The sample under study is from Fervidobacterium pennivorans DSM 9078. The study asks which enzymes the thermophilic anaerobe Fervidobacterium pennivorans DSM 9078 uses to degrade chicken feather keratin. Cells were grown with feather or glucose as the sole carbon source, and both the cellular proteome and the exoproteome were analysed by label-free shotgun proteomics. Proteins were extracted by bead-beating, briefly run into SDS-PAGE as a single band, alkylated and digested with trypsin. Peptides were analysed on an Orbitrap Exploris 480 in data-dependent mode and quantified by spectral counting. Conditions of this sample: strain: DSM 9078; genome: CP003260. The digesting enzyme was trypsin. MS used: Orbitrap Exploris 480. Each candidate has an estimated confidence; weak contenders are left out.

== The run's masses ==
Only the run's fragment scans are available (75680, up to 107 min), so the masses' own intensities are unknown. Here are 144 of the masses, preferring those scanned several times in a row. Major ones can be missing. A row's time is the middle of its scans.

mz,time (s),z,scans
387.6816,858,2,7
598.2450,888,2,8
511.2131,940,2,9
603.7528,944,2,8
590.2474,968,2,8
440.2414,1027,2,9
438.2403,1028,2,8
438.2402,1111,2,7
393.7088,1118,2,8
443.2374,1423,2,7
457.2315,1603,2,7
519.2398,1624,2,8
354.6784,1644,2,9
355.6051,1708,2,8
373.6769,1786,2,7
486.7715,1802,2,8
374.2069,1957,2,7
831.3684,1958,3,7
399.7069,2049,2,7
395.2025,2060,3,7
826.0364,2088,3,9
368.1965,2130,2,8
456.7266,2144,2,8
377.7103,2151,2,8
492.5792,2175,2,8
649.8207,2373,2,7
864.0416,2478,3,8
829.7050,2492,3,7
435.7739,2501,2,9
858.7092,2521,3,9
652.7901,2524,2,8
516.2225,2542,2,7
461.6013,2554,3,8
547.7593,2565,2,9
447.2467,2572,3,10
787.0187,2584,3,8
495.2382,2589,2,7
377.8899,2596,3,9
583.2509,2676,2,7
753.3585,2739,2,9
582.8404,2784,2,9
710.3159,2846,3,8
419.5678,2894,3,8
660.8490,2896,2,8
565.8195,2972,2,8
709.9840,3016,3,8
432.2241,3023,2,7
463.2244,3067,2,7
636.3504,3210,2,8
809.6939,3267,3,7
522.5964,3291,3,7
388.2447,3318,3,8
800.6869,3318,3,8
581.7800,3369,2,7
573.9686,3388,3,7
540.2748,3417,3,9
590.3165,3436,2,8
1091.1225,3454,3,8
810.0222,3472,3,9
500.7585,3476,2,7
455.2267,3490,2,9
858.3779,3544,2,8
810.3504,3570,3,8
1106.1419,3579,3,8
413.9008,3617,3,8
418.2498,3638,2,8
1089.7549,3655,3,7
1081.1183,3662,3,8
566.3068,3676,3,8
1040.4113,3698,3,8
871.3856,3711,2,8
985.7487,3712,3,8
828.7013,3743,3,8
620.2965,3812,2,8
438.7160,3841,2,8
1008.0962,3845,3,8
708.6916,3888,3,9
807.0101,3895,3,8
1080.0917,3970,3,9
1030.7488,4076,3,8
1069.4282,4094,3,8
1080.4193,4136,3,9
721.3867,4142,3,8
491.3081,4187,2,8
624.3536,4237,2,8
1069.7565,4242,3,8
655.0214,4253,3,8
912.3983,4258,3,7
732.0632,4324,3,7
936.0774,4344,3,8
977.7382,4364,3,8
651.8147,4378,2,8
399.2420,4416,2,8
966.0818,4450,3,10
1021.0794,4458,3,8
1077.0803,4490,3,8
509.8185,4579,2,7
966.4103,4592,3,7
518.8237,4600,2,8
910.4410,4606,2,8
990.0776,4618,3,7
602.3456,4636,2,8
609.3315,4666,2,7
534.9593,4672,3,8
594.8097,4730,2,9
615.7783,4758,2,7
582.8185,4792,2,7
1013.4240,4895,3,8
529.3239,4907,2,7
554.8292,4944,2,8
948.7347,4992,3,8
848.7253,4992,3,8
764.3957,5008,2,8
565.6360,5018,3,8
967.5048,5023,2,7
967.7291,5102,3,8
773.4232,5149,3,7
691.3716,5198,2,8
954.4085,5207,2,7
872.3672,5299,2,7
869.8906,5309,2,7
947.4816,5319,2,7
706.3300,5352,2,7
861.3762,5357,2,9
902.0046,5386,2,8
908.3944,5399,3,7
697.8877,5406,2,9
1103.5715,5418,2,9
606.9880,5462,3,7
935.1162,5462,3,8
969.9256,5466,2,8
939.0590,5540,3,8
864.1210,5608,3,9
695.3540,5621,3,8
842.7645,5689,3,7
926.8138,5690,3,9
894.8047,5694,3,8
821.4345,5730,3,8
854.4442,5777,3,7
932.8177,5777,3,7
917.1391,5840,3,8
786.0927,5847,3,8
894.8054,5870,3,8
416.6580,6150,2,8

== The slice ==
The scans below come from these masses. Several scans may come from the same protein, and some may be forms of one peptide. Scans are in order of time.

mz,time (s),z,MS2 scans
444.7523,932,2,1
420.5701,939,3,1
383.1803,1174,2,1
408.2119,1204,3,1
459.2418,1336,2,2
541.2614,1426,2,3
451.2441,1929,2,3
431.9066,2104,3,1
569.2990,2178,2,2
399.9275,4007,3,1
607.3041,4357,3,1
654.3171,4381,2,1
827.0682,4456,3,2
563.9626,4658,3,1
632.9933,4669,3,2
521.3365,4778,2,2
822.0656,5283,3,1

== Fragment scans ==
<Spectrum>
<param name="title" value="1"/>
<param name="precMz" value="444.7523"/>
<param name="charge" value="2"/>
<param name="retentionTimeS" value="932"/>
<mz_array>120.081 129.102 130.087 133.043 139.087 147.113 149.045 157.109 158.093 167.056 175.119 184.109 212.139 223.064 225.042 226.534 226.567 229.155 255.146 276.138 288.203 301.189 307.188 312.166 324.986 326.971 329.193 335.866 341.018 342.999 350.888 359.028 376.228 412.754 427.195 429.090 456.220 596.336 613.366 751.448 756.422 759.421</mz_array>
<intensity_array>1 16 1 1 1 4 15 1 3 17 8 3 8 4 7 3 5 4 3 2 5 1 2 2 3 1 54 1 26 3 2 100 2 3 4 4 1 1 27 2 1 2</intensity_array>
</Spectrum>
Likeliest peptide: M(ox)KPVEIR (30%)
Protein: Large ribosomal subunit protein uL29 (rpmC, H9UD89), if the peptide is right
Identified fragments: y1-H2O 157.109 | y1-NH3 158.093 | y1 175.119 | b2-CH4SO 212.139 | b2 276.138 | y2 288.203 | y5++ 307.188 | precursor-CH4SO++ 412.754 | y5-NH3 596.336 | y5 613.366

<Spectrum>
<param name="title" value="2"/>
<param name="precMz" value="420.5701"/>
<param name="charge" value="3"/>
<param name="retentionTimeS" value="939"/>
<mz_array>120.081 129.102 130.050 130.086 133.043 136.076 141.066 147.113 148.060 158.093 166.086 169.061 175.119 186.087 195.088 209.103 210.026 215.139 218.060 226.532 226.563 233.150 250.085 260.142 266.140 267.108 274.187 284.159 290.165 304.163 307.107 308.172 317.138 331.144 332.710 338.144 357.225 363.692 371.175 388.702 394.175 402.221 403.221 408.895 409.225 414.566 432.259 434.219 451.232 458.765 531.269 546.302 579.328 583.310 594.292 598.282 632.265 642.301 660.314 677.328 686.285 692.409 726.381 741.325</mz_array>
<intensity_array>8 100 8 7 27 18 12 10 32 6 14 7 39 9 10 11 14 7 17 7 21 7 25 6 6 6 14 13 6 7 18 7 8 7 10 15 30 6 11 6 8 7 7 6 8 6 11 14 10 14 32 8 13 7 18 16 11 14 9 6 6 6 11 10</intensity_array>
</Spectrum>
Likeliest peptide: ETIKELNKER (90%)
Protein: Uncharacterized protein (Ferpe_0595, H9UB32)
Identified fragments: y1-NH3 158.093 | y1 175.119 | y2 304.163 | precursor-H2O+++ 414.566 | y3 432.259 | y7++ 458.765 | y4 546.302 | b5-H2O 583.310

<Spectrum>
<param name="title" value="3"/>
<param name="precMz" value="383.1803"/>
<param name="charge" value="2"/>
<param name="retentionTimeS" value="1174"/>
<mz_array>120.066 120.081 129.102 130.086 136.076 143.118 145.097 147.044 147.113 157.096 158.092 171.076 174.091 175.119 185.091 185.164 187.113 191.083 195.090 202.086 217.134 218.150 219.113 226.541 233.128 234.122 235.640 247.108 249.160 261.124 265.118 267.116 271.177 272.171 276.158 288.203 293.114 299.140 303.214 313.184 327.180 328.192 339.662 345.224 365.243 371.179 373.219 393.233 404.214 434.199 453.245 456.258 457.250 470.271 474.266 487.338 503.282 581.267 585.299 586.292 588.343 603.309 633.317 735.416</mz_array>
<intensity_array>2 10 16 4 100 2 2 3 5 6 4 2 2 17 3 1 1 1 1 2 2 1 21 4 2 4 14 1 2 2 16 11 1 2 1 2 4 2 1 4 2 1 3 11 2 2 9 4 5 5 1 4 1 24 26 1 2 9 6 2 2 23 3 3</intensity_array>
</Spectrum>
Likeliest peptide: SPFSGDR (90%)
Protein: UDP-N-acetylmuramyl pentapeptide phosphotransferase/UDP-N-acetylglucosamine-1-phosphate transferase (Ferpe_0249, H9UA52)
Identified fragments: F immonium 120.081 | a2 157.096 | y1-NH3 158.092 | y1 175.119 | b2 185.091 | y6++ 339.662 | y4 434.199 | y5 581.267

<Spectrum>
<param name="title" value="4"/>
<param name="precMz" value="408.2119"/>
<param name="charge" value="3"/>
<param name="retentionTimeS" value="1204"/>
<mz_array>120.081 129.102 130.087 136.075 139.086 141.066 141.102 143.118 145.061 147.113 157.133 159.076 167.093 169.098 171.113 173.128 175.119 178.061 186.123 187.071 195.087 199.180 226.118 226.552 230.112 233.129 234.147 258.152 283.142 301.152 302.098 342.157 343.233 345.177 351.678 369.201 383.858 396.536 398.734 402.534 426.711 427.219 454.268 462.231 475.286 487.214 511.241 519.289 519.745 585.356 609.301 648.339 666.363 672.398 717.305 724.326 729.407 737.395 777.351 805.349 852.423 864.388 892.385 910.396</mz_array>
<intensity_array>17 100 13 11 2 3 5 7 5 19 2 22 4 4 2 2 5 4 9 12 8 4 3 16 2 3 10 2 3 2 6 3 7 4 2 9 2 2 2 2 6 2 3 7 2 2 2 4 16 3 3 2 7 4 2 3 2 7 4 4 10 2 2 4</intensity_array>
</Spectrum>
Likeliest peptide: GHFYDKIQSK (98%)
Protein: UDP-N-acetylmuramyl pentapeptide phosphotransferase/UDP-N-acetylglucosamine-1-phosphate transferase (Ferpe_0249, H9UA52)
Identified fragments: F immonium 120.081 | y1-H2O 129.102 | y1-NH3 130.087 | Y immonium 136.075 | y1 147.113 | a2 167.093 | b2 195.087 | y2 234.147 | b3 342.157 | y3-NH3 345.177 | precursor-NH3+++ 402.534 | y4 475.286 | b4-H2O 487.214

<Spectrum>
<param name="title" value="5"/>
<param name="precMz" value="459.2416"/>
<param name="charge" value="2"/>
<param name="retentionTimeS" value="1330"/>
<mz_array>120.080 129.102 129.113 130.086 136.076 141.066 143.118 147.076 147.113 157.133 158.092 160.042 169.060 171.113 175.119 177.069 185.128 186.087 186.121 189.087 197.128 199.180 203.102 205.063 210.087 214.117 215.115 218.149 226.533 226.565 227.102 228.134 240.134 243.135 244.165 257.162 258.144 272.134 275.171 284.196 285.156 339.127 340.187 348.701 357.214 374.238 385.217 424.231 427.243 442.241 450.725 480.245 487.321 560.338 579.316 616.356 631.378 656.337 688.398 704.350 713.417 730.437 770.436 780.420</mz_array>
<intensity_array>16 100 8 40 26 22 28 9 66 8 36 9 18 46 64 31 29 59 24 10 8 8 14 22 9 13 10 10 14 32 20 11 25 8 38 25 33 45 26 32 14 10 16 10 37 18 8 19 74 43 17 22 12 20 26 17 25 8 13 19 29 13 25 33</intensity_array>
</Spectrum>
Likeliest peptide: M(ox)GPELVQK (99%)
Protein: Protein-glutamate methylesterase/protein-glutamine glutaminase (cheB, H9UCJ2)
Identified fragments: y1-H2O 129.102 | y1-NH3 130.086 | b2-CH4SO 141.066 | y1 147.113 | a2 177.069 | b2 205.063 | y4++ 244.165 | y2-H2O 257.162 | y2-NH3 258.144 | y2 275.171 | internal PEL 340.187 | y6-NH3++ 348.701 | y6++ 357.214 | y3 374.238 | precursor-CH4SO++ 427.243 | precursor-NH3++ 450.725 | b5-CH4SO 480.245 | y4 487.321 | b6-CH4SO 579.316 | y5 616.356 | y6 713.417 | y7 770.436

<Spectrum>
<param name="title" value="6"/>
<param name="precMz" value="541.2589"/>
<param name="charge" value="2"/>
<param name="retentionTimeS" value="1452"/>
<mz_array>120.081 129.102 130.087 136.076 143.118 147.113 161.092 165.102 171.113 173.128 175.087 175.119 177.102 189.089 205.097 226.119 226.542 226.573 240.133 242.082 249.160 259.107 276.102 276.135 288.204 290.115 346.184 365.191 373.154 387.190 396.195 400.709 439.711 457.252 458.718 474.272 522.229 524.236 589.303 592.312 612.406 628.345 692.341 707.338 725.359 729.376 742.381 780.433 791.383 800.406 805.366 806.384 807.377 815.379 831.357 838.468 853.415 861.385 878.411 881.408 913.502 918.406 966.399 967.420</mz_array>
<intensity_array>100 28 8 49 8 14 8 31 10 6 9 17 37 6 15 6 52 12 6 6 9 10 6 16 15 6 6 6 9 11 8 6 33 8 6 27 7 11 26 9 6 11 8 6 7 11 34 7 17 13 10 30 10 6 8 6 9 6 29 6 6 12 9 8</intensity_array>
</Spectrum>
Likeliest peptide: FQNAM(ox)GELR (99%)
Protein: Large ribosomal subunit protein uL29 (rpmC, H9UD89)
Identified fragments: F immonium 120.081 | y1 175.119 | b2-NH3 259.107 | internal AM(ox)G 276.102 | b2 276.135 | y2 288.204 | b3-NH3 373.154 | y8-H2O++ 458.718 | y4 474.272 | y6-CH4SO 628.345 | y6 692.341 | y7-CH4SO 742.381 | y7 806.384

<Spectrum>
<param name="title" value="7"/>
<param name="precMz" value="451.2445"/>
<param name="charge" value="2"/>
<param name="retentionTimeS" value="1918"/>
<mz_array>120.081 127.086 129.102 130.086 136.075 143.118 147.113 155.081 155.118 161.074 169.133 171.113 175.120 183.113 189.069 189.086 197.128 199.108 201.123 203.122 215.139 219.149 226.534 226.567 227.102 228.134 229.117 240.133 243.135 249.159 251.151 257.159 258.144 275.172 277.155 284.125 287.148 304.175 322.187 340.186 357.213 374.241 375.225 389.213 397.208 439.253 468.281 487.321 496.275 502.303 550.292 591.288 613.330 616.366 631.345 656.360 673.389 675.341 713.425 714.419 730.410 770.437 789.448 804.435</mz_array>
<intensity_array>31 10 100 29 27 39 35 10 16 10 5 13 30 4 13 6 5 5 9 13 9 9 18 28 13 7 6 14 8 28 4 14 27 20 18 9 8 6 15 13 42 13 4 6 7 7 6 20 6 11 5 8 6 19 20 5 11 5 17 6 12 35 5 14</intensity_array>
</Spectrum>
Relative to scan 5, the neutral mass is about 15.99 Da lighter. Recurring here: scan 5's y1, y2, y3, y4, y5, y6, y6++ and y7. Shifted by that mass: that scan's b2 to 189.069.
Likeliest peptide: MGPELVQK (99%)
Protein: Protein-glutamate methylesterase/protein-glutamine glutaminase (cheB, H9UCJ2)
Identified fragments: y1-H2O 129.102 | y1-NH3 130.086 | y1 147.113 | a2 161.074 | b2 189.069 | y2-H2O 257.159 | y2-NH3 258.144 | y2 275.172 | internal GPE 284.125 | internal PEL 340.186 | y6++ 357.213 | y3 374.241 | internal GPEL 397.208 | internal PELV 439.253 | y4 487.321 | y5 616.366 | y6 713.425 | y7 770.437

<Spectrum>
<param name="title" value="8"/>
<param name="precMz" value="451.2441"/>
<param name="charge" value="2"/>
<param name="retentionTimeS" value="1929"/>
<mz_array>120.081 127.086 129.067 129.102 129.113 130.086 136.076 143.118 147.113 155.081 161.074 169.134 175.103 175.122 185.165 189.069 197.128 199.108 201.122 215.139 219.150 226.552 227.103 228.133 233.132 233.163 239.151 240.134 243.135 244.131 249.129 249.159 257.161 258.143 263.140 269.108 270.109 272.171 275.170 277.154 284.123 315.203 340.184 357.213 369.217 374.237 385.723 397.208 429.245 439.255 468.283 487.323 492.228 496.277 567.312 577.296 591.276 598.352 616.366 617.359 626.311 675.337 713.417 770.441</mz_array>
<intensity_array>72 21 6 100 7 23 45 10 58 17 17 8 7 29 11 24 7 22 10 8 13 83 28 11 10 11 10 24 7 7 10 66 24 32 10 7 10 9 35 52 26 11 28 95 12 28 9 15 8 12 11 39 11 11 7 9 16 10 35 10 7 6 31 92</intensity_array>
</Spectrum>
The same precursor as scan 7 and at about the same time. The peaks in common include that scan's y1, y2, y3, y4, y5, y6, y6++ and y7.
Likeliest peptide: MGPELVQK (99%)
Protein: Protein-glutamate methylesterase/protein-glutamine glutaminase (cheB, H9UCJ2)
Identified fragments: y1-H2O 129.102 | y1-NH3 130.086 | y1 147.113 | a2 161.074 | b2 189.069 | y2-H2O 257.161 | y2-NH3 258.143 | y2 275.170 | internal GPE 284.123 | internal PEL 340.184 | y6++ 357.213 | y3 374.237 | y7++ 385.723 | internal GPEL 397.208 | internal PELV 439.255 | y4 487.323 | internal PELVQ 567.312 | y5-H2O 598.352 | y5 616.366 | y6 713.417 | y7 770.441

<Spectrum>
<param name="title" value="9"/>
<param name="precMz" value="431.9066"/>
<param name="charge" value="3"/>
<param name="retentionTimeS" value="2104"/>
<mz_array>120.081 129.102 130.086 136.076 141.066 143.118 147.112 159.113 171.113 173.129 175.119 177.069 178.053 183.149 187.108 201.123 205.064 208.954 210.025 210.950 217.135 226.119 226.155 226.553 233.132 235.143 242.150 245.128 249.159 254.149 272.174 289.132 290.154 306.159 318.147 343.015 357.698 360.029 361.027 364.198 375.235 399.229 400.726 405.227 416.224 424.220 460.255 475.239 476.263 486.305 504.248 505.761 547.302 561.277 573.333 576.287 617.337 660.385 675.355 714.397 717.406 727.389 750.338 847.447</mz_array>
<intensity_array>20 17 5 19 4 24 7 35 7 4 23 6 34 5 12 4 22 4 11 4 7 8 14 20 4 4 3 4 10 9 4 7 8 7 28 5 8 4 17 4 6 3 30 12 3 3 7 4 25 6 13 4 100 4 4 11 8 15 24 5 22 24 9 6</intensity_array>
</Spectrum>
Likeliest peptide: GIIYLDKNTEK (55%)
Protein: Protein-glutamate methylesterase/protein-glutamine glutaminase (cheB, H9UCJ2), if the peptide is right
Identified fragments: y1-H2O 129.102 | y1-NH3 130.086 | Y immonium 136.076 | a2 143.118 | y1 147.112 | b2 171.113 | y8++ 505.761 | y7 847.447
Likely interfering peptide: M(ox)GIAAVMR [z=2] - y1 175.119 | b2 205.064 | y2 306.159 | b3 318.147 | y3 405.227 | y4 476.263 | y5 547.302 | y6 660.385 | y7 717.406

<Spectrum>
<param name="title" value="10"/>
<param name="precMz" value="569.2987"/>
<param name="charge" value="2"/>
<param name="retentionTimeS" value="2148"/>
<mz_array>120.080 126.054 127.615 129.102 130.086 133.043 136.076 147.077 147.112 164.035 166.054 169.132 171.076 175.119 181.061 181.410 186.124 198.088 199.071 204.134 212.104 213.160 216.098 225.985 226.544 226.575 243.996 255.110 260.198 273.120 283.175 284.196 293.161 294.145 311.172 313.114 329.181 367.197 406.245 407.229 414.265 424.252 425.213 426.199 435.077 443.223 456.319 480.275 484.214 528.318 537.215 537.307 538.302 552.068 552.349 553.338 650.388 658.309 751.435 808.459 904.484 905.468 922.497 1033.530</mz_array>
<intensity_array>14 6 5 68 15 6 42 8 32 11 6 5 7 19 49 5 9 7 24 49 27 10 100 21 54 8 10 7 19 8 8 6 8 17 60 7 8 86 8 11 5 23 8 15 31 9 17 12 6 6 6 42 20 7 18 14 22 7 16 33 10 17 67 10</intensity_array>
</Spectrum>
Likeliest peptide: SQNGTLGIYGK (99%)
Protein: Outer membrane protein beta-barrel domain-containing protein (Ferpe_0628, H9UB64)
Identified fragments: y1-H2O 129.102 | y1-NH3 130.086 | Y immonium 136.076 | y1 147.112 | y2-H2O 186.124 | b2-H2O 198.088 | b2-NH3 199.071 | y2 204.134 | b2 216.098 | internal NGT-H2O 255.110 | internal NGT 273.120 | internal LGI 284.196 | b3-NH3 313.114 | internal GTLG 329.181 | y3 367.197 | y4 480.275 | y5 537.307 | y6 650.388 | b7 658.309 | y7 751.435 | y8 808.459 | y9-H2O 904.484 | y9-NH3 905.468 | y9 922.497 | y10-NH3 1033.530

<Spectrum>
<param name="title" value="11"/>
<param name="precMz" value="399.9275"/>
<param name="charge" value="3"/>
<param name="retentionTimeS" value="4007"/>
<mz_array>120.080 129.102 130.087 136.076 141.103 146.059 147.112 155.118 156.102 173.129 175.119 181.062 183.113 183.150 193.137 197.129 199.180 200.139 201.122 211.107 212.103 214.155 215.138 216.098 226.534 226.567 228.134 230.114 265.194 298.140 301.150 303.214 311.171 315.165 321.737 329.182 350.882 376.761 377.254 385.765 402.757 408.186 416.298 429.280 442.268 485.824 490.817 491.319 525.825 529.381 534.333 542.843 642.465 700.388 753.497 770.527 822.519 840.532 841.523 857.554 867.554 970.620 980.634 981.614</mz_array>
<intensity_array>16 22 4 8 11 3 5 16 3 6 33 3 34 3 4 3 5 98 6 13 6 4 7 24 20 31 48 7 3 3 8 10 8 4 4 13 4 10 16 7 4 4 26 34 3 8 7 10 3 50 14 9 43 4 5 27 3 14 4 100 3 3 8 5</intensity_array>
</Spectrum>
Likeliest peptide: INISQILLKR (99%)
Protein: Protein-glutamate methylesterase/protein-glutamine glutaminase (cheB, H9UCJ2)
Identified fragments: internal IS-CO 173.129 | y1 175.119 | internal IS-H2O 183.113 | a2 200.139 | internal IS 201.122 | b2-NH3 211.107 | internal SQ 216.098 | b2 228.134 | y4++ 265.194 | y2 303.214 | internal ISQ-H2O 311.171 | internal NIS 315.165 | y5++ 321.737 | internal ISQ 329.182 | y6-NH3++ 377.254 | y6++ 385.765 | y3 416.298 | y7++ 429.280 | internal ISQI 442.268 | y8++ 485.824 | y4 529.381 | y9-NH3++ 534.333 | y9++ 542.843 | y5 642.465 | y6-NH3 753.497 | y6 770.527 | y7-NH3 840.532 | y7 857.554

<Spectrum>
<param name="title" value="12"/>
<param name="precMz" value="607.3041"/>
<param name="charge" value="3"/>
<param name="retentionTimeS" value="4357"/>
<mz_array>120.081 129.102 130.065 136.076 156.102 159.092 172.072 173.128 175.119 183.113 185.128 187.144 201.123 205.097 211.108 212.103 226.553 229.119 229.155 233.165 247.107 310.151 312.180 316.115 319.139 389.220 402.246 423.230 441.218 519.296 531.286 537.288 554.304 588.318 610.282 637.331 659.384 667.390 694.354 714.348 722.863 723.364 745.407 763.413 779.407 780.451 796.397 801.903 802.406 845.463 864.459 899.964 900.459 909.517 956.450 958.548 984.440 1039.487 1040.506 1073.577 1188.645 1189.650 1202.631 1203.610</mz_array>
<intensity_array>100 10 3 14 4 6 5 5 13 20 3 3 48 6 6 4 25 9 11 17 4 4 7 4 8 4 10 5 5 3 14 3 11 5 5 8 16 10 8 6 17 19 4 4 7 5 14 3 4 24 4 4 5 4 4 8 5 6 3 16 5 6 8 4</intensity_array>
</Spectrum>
Likeliest peptide: EVFGNAEDIWKEGGIR (99%)
Protein: 16S RNA G1207 methylase RsmC (Ferpe_1668, H9UDY3)
Identified fragments: F immonium 120.081 | W immonium 159.092 | internal GN 172.072 | y1 175.119 | a2 201.123 | internal FG 205.097 | b2-H2O 211.108 | b2 229.119 | internal AED 316.115 | internal FGN 319.139 | y4 402.246 | y5 531.286 | y9++ 537.288 | y11++ 637.331 | y6 659.384 | y12++ 694.354 | y13-NH3++ 714.348 | y13++ 722.863 | y13++ 13C 723.364 | y14++ 796.397 | y7 845.463 | y8 958.548 | y9 1073.577

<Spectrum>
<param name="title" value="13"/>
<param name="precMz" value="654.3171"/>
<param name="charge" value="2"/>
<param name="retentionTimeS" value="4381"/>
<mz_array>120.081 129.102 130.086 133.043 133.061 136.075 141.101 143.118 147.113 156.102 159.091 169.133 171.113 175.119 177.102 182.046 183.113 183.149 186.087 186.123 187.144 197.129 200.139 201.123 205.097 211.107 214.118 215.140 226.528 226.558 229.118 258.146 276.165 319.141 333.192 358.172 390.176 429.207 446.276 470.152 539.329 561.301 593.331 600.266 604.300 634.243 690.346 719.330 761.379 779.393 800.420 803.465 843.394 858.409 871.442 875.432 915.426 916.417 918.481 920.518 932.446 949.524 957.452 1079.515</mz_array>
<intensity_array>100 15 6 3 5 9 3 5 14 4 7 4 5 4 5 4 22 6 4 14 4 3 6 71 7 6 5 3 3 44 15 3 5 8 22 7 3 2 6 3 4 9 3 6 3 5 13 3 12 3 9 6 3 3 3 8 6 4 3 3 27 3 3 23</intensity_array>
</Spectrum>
Relative to scan 12, this peptide measures about 512.27 Da lighter. The peaks in common include that scan's b2. Shifted by that mass: that scan's y6 to 147.113 (y1 here), y7 to 333.192 (y2 here), y8 to 446.276 (y3 here), y9 to 561.301 (y4 here).
Likeliest peptide: EVFGNAEDIWK (99%)
Protein: 16S RNA G1207 methylase RsmC (Ferpe_1668, H9UDY3)
Identified fragments: F immonium 120.081 | y1-H2O 129.102 | y1-NH3 130.086 | y1 147.113 | W immonium 159.091 | internal FG-CO 177.102 | internal NA 186.087 | a2 201.123 | internal FG 205.097 | b2-H2O 211.107 | b2 229.118 | internal FGN 319.141 | y2 333.192 | b3-H2O 358.172 | internal FGNA 390.176 | y7-H2O++ 429.207 | y3 446.276 | y4 561.301 | y5 690.346 | y6 761.379 | y7 875.432 | y8-NH3 915.426 | y8 932.446 | y9 1079.515

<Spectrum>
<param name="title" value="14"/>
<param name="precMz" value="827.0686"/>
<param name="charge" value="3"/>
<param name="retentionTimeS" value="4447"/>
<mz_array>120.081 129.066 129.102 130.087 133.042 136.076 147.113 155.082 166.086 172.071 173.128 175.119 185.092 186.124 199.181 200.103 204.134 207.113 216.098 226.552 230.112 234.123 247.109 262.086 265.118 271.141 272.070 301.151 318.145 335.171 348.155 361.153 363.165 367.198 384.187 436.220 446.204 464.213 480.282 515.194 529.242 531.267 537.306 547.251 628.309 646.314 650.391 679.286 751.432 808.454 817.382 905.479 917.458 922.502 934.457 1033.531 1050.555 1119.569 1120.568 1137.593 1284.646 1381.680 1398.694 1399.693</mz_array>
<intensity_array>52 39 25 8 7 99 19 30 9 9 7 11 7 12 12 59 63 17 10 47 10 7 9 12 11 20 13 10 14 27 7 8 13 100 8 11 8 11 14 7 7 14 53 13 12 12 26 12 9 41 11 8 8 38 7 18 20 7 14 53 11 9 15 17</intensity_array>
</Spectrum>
Relative to scan 10, this peptide measures about 1341.60 Da heavier. Shared peaks include scan 10's y2, y3, y4, y5, y6, y7, y8 and y9.
Likeliest peptide: GAAYTTVGNVM(ox)NFSQNGTLGIYGK (99%)
Protein: Outer membrane protein beta-barrel domain-containing protein (Ferpe_0628, H9UB64)
Identified fragments: F immonium 120.081 | b2 129.066 | y1-H2O 129.102 | y1-NH3 130.087 | Y immonium 136.076 | y1 147.113 | internal GN 172.071 | y2-H2O 186.124 | b3 200.103 | y2 204.134 | internal SQ 216.098 | internal VM(ox) 247.109 | internal M(ox)N 262.086 | internal YT 265.118 | internal VGN 271.141 | a4 335.171 | internal NVM(ox) 361.153 | b4 363.165 | y3 367.198 | a5 436.220 | b5-H2O 446.204 | b5 464.213 | y4 480.282 | y5 537.306 | b6-H2O 547.251 | b7-H2O 646.314 | y6 650.391 | y7 751.432 | y8 808.454 | b9-H2O 817.382 | y9-NH3 905.479 | y9 922.502 | b10 934.457 | y10-NH3 1033.531 | y10 1050.555 | y11-H2O 1119.569 | y11-NH3 1120.568 | y11 1137.593 | y12 1284.646 | y13-NH3 1381.680 | y13 1398.694 | y13 13C 1399.693

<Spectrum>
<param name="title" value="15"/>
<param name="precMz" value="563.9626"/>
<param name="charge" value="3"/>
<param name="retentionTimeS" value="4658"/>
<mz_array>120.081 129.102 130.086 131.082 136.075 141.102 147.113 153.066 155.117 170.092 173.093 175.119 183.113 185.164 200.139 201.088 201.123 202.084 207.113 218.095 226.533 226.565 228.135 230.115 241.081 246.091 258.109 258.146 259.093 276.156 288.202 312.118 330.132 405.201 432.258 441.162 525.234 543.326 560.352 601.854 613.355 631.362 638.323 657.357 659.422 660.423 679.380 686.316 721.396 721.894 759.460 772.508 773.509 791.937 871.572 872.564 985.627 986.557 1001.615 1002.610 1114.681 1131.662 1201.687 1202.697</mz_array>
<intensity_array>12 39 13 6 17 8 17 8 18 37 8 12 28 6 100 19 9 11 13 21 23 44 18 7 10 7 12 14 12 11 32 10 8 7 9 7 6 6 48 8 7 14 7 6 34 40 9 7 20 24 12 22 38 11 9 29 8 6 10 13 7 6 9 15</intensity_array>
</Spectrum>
Likeliest peptide: NMSNEELLKLLEEK (90%)
Protein: Large ribosomal subunit protein uL29 (rpmC, H9UD89)
Identified fragments: y1-H2O 129.102 | y1-NH3 130.086 | y1 147.113 | a2 218.095 | b2 246.091 | y2-H2O 258.146 | y2 276.156 | y3 405.201 | y5-H2O 613.355 | y5 631.362 | y11++ 679.380 | y6 759.460 | y8 985.627 | y9 1114.681

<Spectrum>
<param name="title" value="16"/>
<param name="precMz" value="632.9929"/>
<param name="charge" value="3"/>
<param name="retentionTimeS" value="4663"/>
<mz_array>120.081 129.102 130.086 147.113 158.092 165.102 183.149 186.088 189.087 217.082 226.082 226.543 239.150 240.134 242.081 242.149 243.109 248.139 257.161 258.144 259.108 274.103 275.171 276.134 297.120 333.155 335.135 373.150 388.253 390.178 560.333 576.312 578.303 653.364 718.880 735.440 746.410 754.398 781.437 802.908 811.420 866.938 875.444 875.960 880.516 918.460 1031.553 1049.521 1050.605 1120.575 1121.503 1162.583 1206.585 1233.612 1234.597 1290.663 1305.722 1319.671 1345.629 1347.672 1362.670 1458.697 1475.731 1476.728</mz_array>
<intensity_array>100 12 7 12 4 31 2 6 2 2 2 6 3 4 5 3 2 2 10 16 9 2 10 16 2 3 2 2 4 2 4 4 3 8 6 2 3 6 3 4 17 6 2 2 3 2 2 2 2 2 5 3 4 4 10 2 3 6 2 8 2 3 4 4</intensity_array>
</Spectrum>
Likeliest peptide: FQNAMGELRDFSLIQK (99%)
Protein: Large ribosomal subunit protein uL29 (rpmC, H9UD89)
Identified fragments: F immonium 120.081 | y1-H2O 129.102 | y1-NH3 130.086 | y1 147.113 | internal NA-CO 158.092 | internal NA 186.088 | internal IQ 242.149 | internal QN 243.109 | a2 248.139 | y2-H2O 257.161 | y2-NH3 258.144 | b2-NH3 259.108 | y2 275.171 | b2 276.134 | b3-NH3 373.150 | y3 388.253 | b3 390.178 | y9++ 560.333 | y11++ 653.364 | y12++ 718.880 | y6 735.440 | y13++ 754.398 | b14-H2O++ 802.908 | y14++ 811.420 | b15-H2O++ 866.938 | y15++ 875.444 | y11 1305.722

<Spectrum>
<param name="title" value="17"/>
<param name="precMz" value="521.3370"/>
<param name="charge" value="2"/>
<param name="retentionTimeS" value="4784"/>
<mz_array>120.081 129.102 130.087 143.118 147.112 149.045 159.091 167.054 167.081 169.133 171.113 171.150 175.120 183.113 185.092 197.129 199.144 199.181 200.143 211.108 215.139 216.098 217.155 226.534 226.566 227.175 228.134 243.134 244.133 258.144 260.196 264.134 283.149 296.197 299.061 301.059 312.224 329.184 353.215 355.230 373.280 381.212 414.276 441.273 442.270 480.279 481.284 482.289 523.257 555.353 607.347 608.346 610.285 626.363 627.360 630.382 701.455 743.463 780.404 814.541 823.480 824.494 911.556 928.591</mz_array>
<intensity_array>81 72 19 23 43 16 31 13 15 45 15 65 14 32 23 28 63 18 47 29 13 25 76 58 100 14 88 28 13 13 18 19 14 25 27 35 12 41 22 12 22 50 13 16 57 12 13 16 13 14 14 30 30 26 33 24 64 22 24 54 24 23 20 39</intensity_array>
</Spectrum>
Relative to scan 11, the neutral mass is about 156.10 Da lighter. The peaks in common include scan 11's b2. Moved by the same mass: that scan's y2 to 147.112 (y1 here), y3 to 260.196 (y2 here), y4 to 373.280 (y3 here), y7 to 701.455 (y6 here).
Likeliest peptide: INISQILLK (99%)
Protein: Protein-glutamate methylesterase/protein-glutamine glutaminase (cheB, H9UCJ2)
Identified fragments: y1-H2O 129.102 | y1-NH3 130.087 | y1 147.112 | a2 200.143 | b2-NH3 211.108 | b2 228.134 | y2 260.196 | internal ISQ 329.184 | y3 373.280 | y6 701.455 | y7 814.541 | y8-NH3 911.556 | y8 928.591

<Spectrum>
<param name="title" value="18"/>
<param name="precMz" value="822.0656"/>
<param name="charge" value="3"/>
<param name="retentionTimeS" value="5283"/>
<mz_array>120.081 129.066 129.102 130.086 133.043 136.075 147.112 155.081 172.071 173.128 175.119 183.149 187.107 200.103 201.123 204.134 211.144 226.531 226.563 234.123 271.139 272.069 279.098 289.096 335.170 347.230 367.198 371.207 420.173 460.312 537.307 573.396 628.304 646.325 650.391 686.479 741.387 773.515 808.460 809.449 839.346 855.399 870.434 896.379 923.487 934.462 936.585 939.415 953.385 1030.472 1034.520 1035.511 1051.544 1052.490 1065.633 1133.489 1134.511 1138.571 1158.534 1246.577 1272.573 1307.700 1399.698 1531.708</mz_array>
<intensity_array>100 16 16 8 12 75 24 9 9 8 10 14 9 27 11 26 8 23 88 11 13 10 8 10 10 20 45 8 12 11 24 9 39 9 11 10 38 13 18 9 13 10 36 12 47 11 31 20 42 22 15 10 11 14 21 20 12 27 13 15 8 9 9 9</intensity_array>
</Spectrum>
Relative to scan 14, the neutral mass is about 15.01 Da lighter. Recurring here: that scan's b3, b10, y1, y2, y3, y5, y6 and y8.
Likeliest peptide: GAAYTTVGNVMNFSQN(deam)GTLGIYGK (98%)
Protein: Outer membrane protein beta-barrel domain-containing protein (Ferpe_0628, H9UB64)
Identified fragments: F immonium 120.081 | b2 129.066 | y1-H2O 129.102 | y1-NH3 130.086 | Y immonium 136.075 | y1 147.112 | internal GN 172.071 | internal TV-CO 173.128 | y2-NH3 187.107 | b3 200.103 | internal TV 201.123 | y2 204.134 | internal VGN 271.139 | y3 367.198 | y5 537.307 | b7-H2O 646.325 | y6 650.391 | y8 808.460 | y9 923.487 | b10 934.462 | y10-NH3 1034.520 | y10 1051.544 | y11 1138.571 | y13 1399.698

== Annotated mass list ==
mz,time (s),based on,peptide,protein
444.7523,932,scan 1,M(ox)KPVEIR (only a guess),"rpmC, if the peptide is right"
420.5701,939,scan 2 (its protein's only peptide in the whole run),ETIKELNKER,Uncharacterized protein (H9UB32) (rests on one peptide)
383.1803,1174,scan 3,SPFSGDR,UDP-N-acetylmuramyl pentapeptide phosphotransferase/UDP-N-acetylglucosamine-1-phosphate transferase (H9UA52)
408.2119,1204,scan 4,GHFYDKIQSK,UDP-N-acetylmuramyl pentapeptide phosphotransferase/UDP-N-acetylglucosamine-1-phosphate transferase (H9UA52)
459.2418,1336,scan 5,M(ox)GPELVQK,cheB
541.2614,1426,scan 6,FQNAM(ox)GELR,rpmC
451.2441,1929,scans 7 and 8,MGPELVQK,cheB
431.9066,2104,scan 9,GIIYLDKNTEK (uncertain),"cheB, if the peptide is right"
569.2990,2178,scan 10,SQNGTLGIYGK,Outer membrane protein beta-barrel domain-containing protein (H9UB64)
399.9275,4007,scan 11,INISQILLKR,cheB
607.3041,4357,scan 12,EVFGNAEDIWKEGGIR,16S RNA G1207 methylase RsmC (H9UDY3)
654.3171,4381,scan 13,EVFGNAEDIWK,16S RNA G1207 methylase RsmC (H9UDY3)
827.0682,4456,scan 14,GAAYTTVGNVM(ox)NFSQNGTLGIYGK,Outer membrane protein beta-barrel domain-containing protein (H9UB64)
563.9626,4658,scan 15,NMSNEELLKLLEEK,rpmC
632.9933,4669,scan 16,FQNAMGELRDFSLIQK,rpmC
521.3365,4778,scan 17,INISQILLK,cheB
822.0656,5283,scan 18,GAAYTTVGNVMNFSQN(deam)GTLGIYGK,Outer membrane protein beta-barrel domain-containing protein (H9UB64)

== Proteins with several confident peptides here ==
- Scans 3 and 4: 2 peptides of UDP-N-acetylmuramyl pentapeptide phosphotransferase/UDP-N-acetylglucosamine-1-phosphate transferase (Ferpe_0249, H9UA52). These scans cover residues 245-261 of its 316 residues.
- Scans 5, 7, 8, 11 and 17: 3 peptides of Protein-glutamate methylesterase/protein-glutamine glutaminase (cheB, H9UCJ2). These scans cover residues 121-128 and 135-144 of its 345 residues. Scan 9 may belong here too.
- Scans 6, 15 and 16: 3 peptides of Large ribosomal subunit protein uL29 (rpmC, H9UD89). These scans cover residues 8-21 and 30-45 of its 66 residues. Scan 1 may belong here too.
- Scans 10, 14 and 18: 2 peptides of Outer membrane protein beta-barrel domain-containing protein (Ferpe_0628, H9UB64). These scans cover residues 88-111 of its 155 residues.
- Scans 12 and 13: 2 peptides of 16S RNA G1207 methylase RsmC (Ferpe_1668, H9UDY3). These scans cover residues 197-212 of its 219 residues.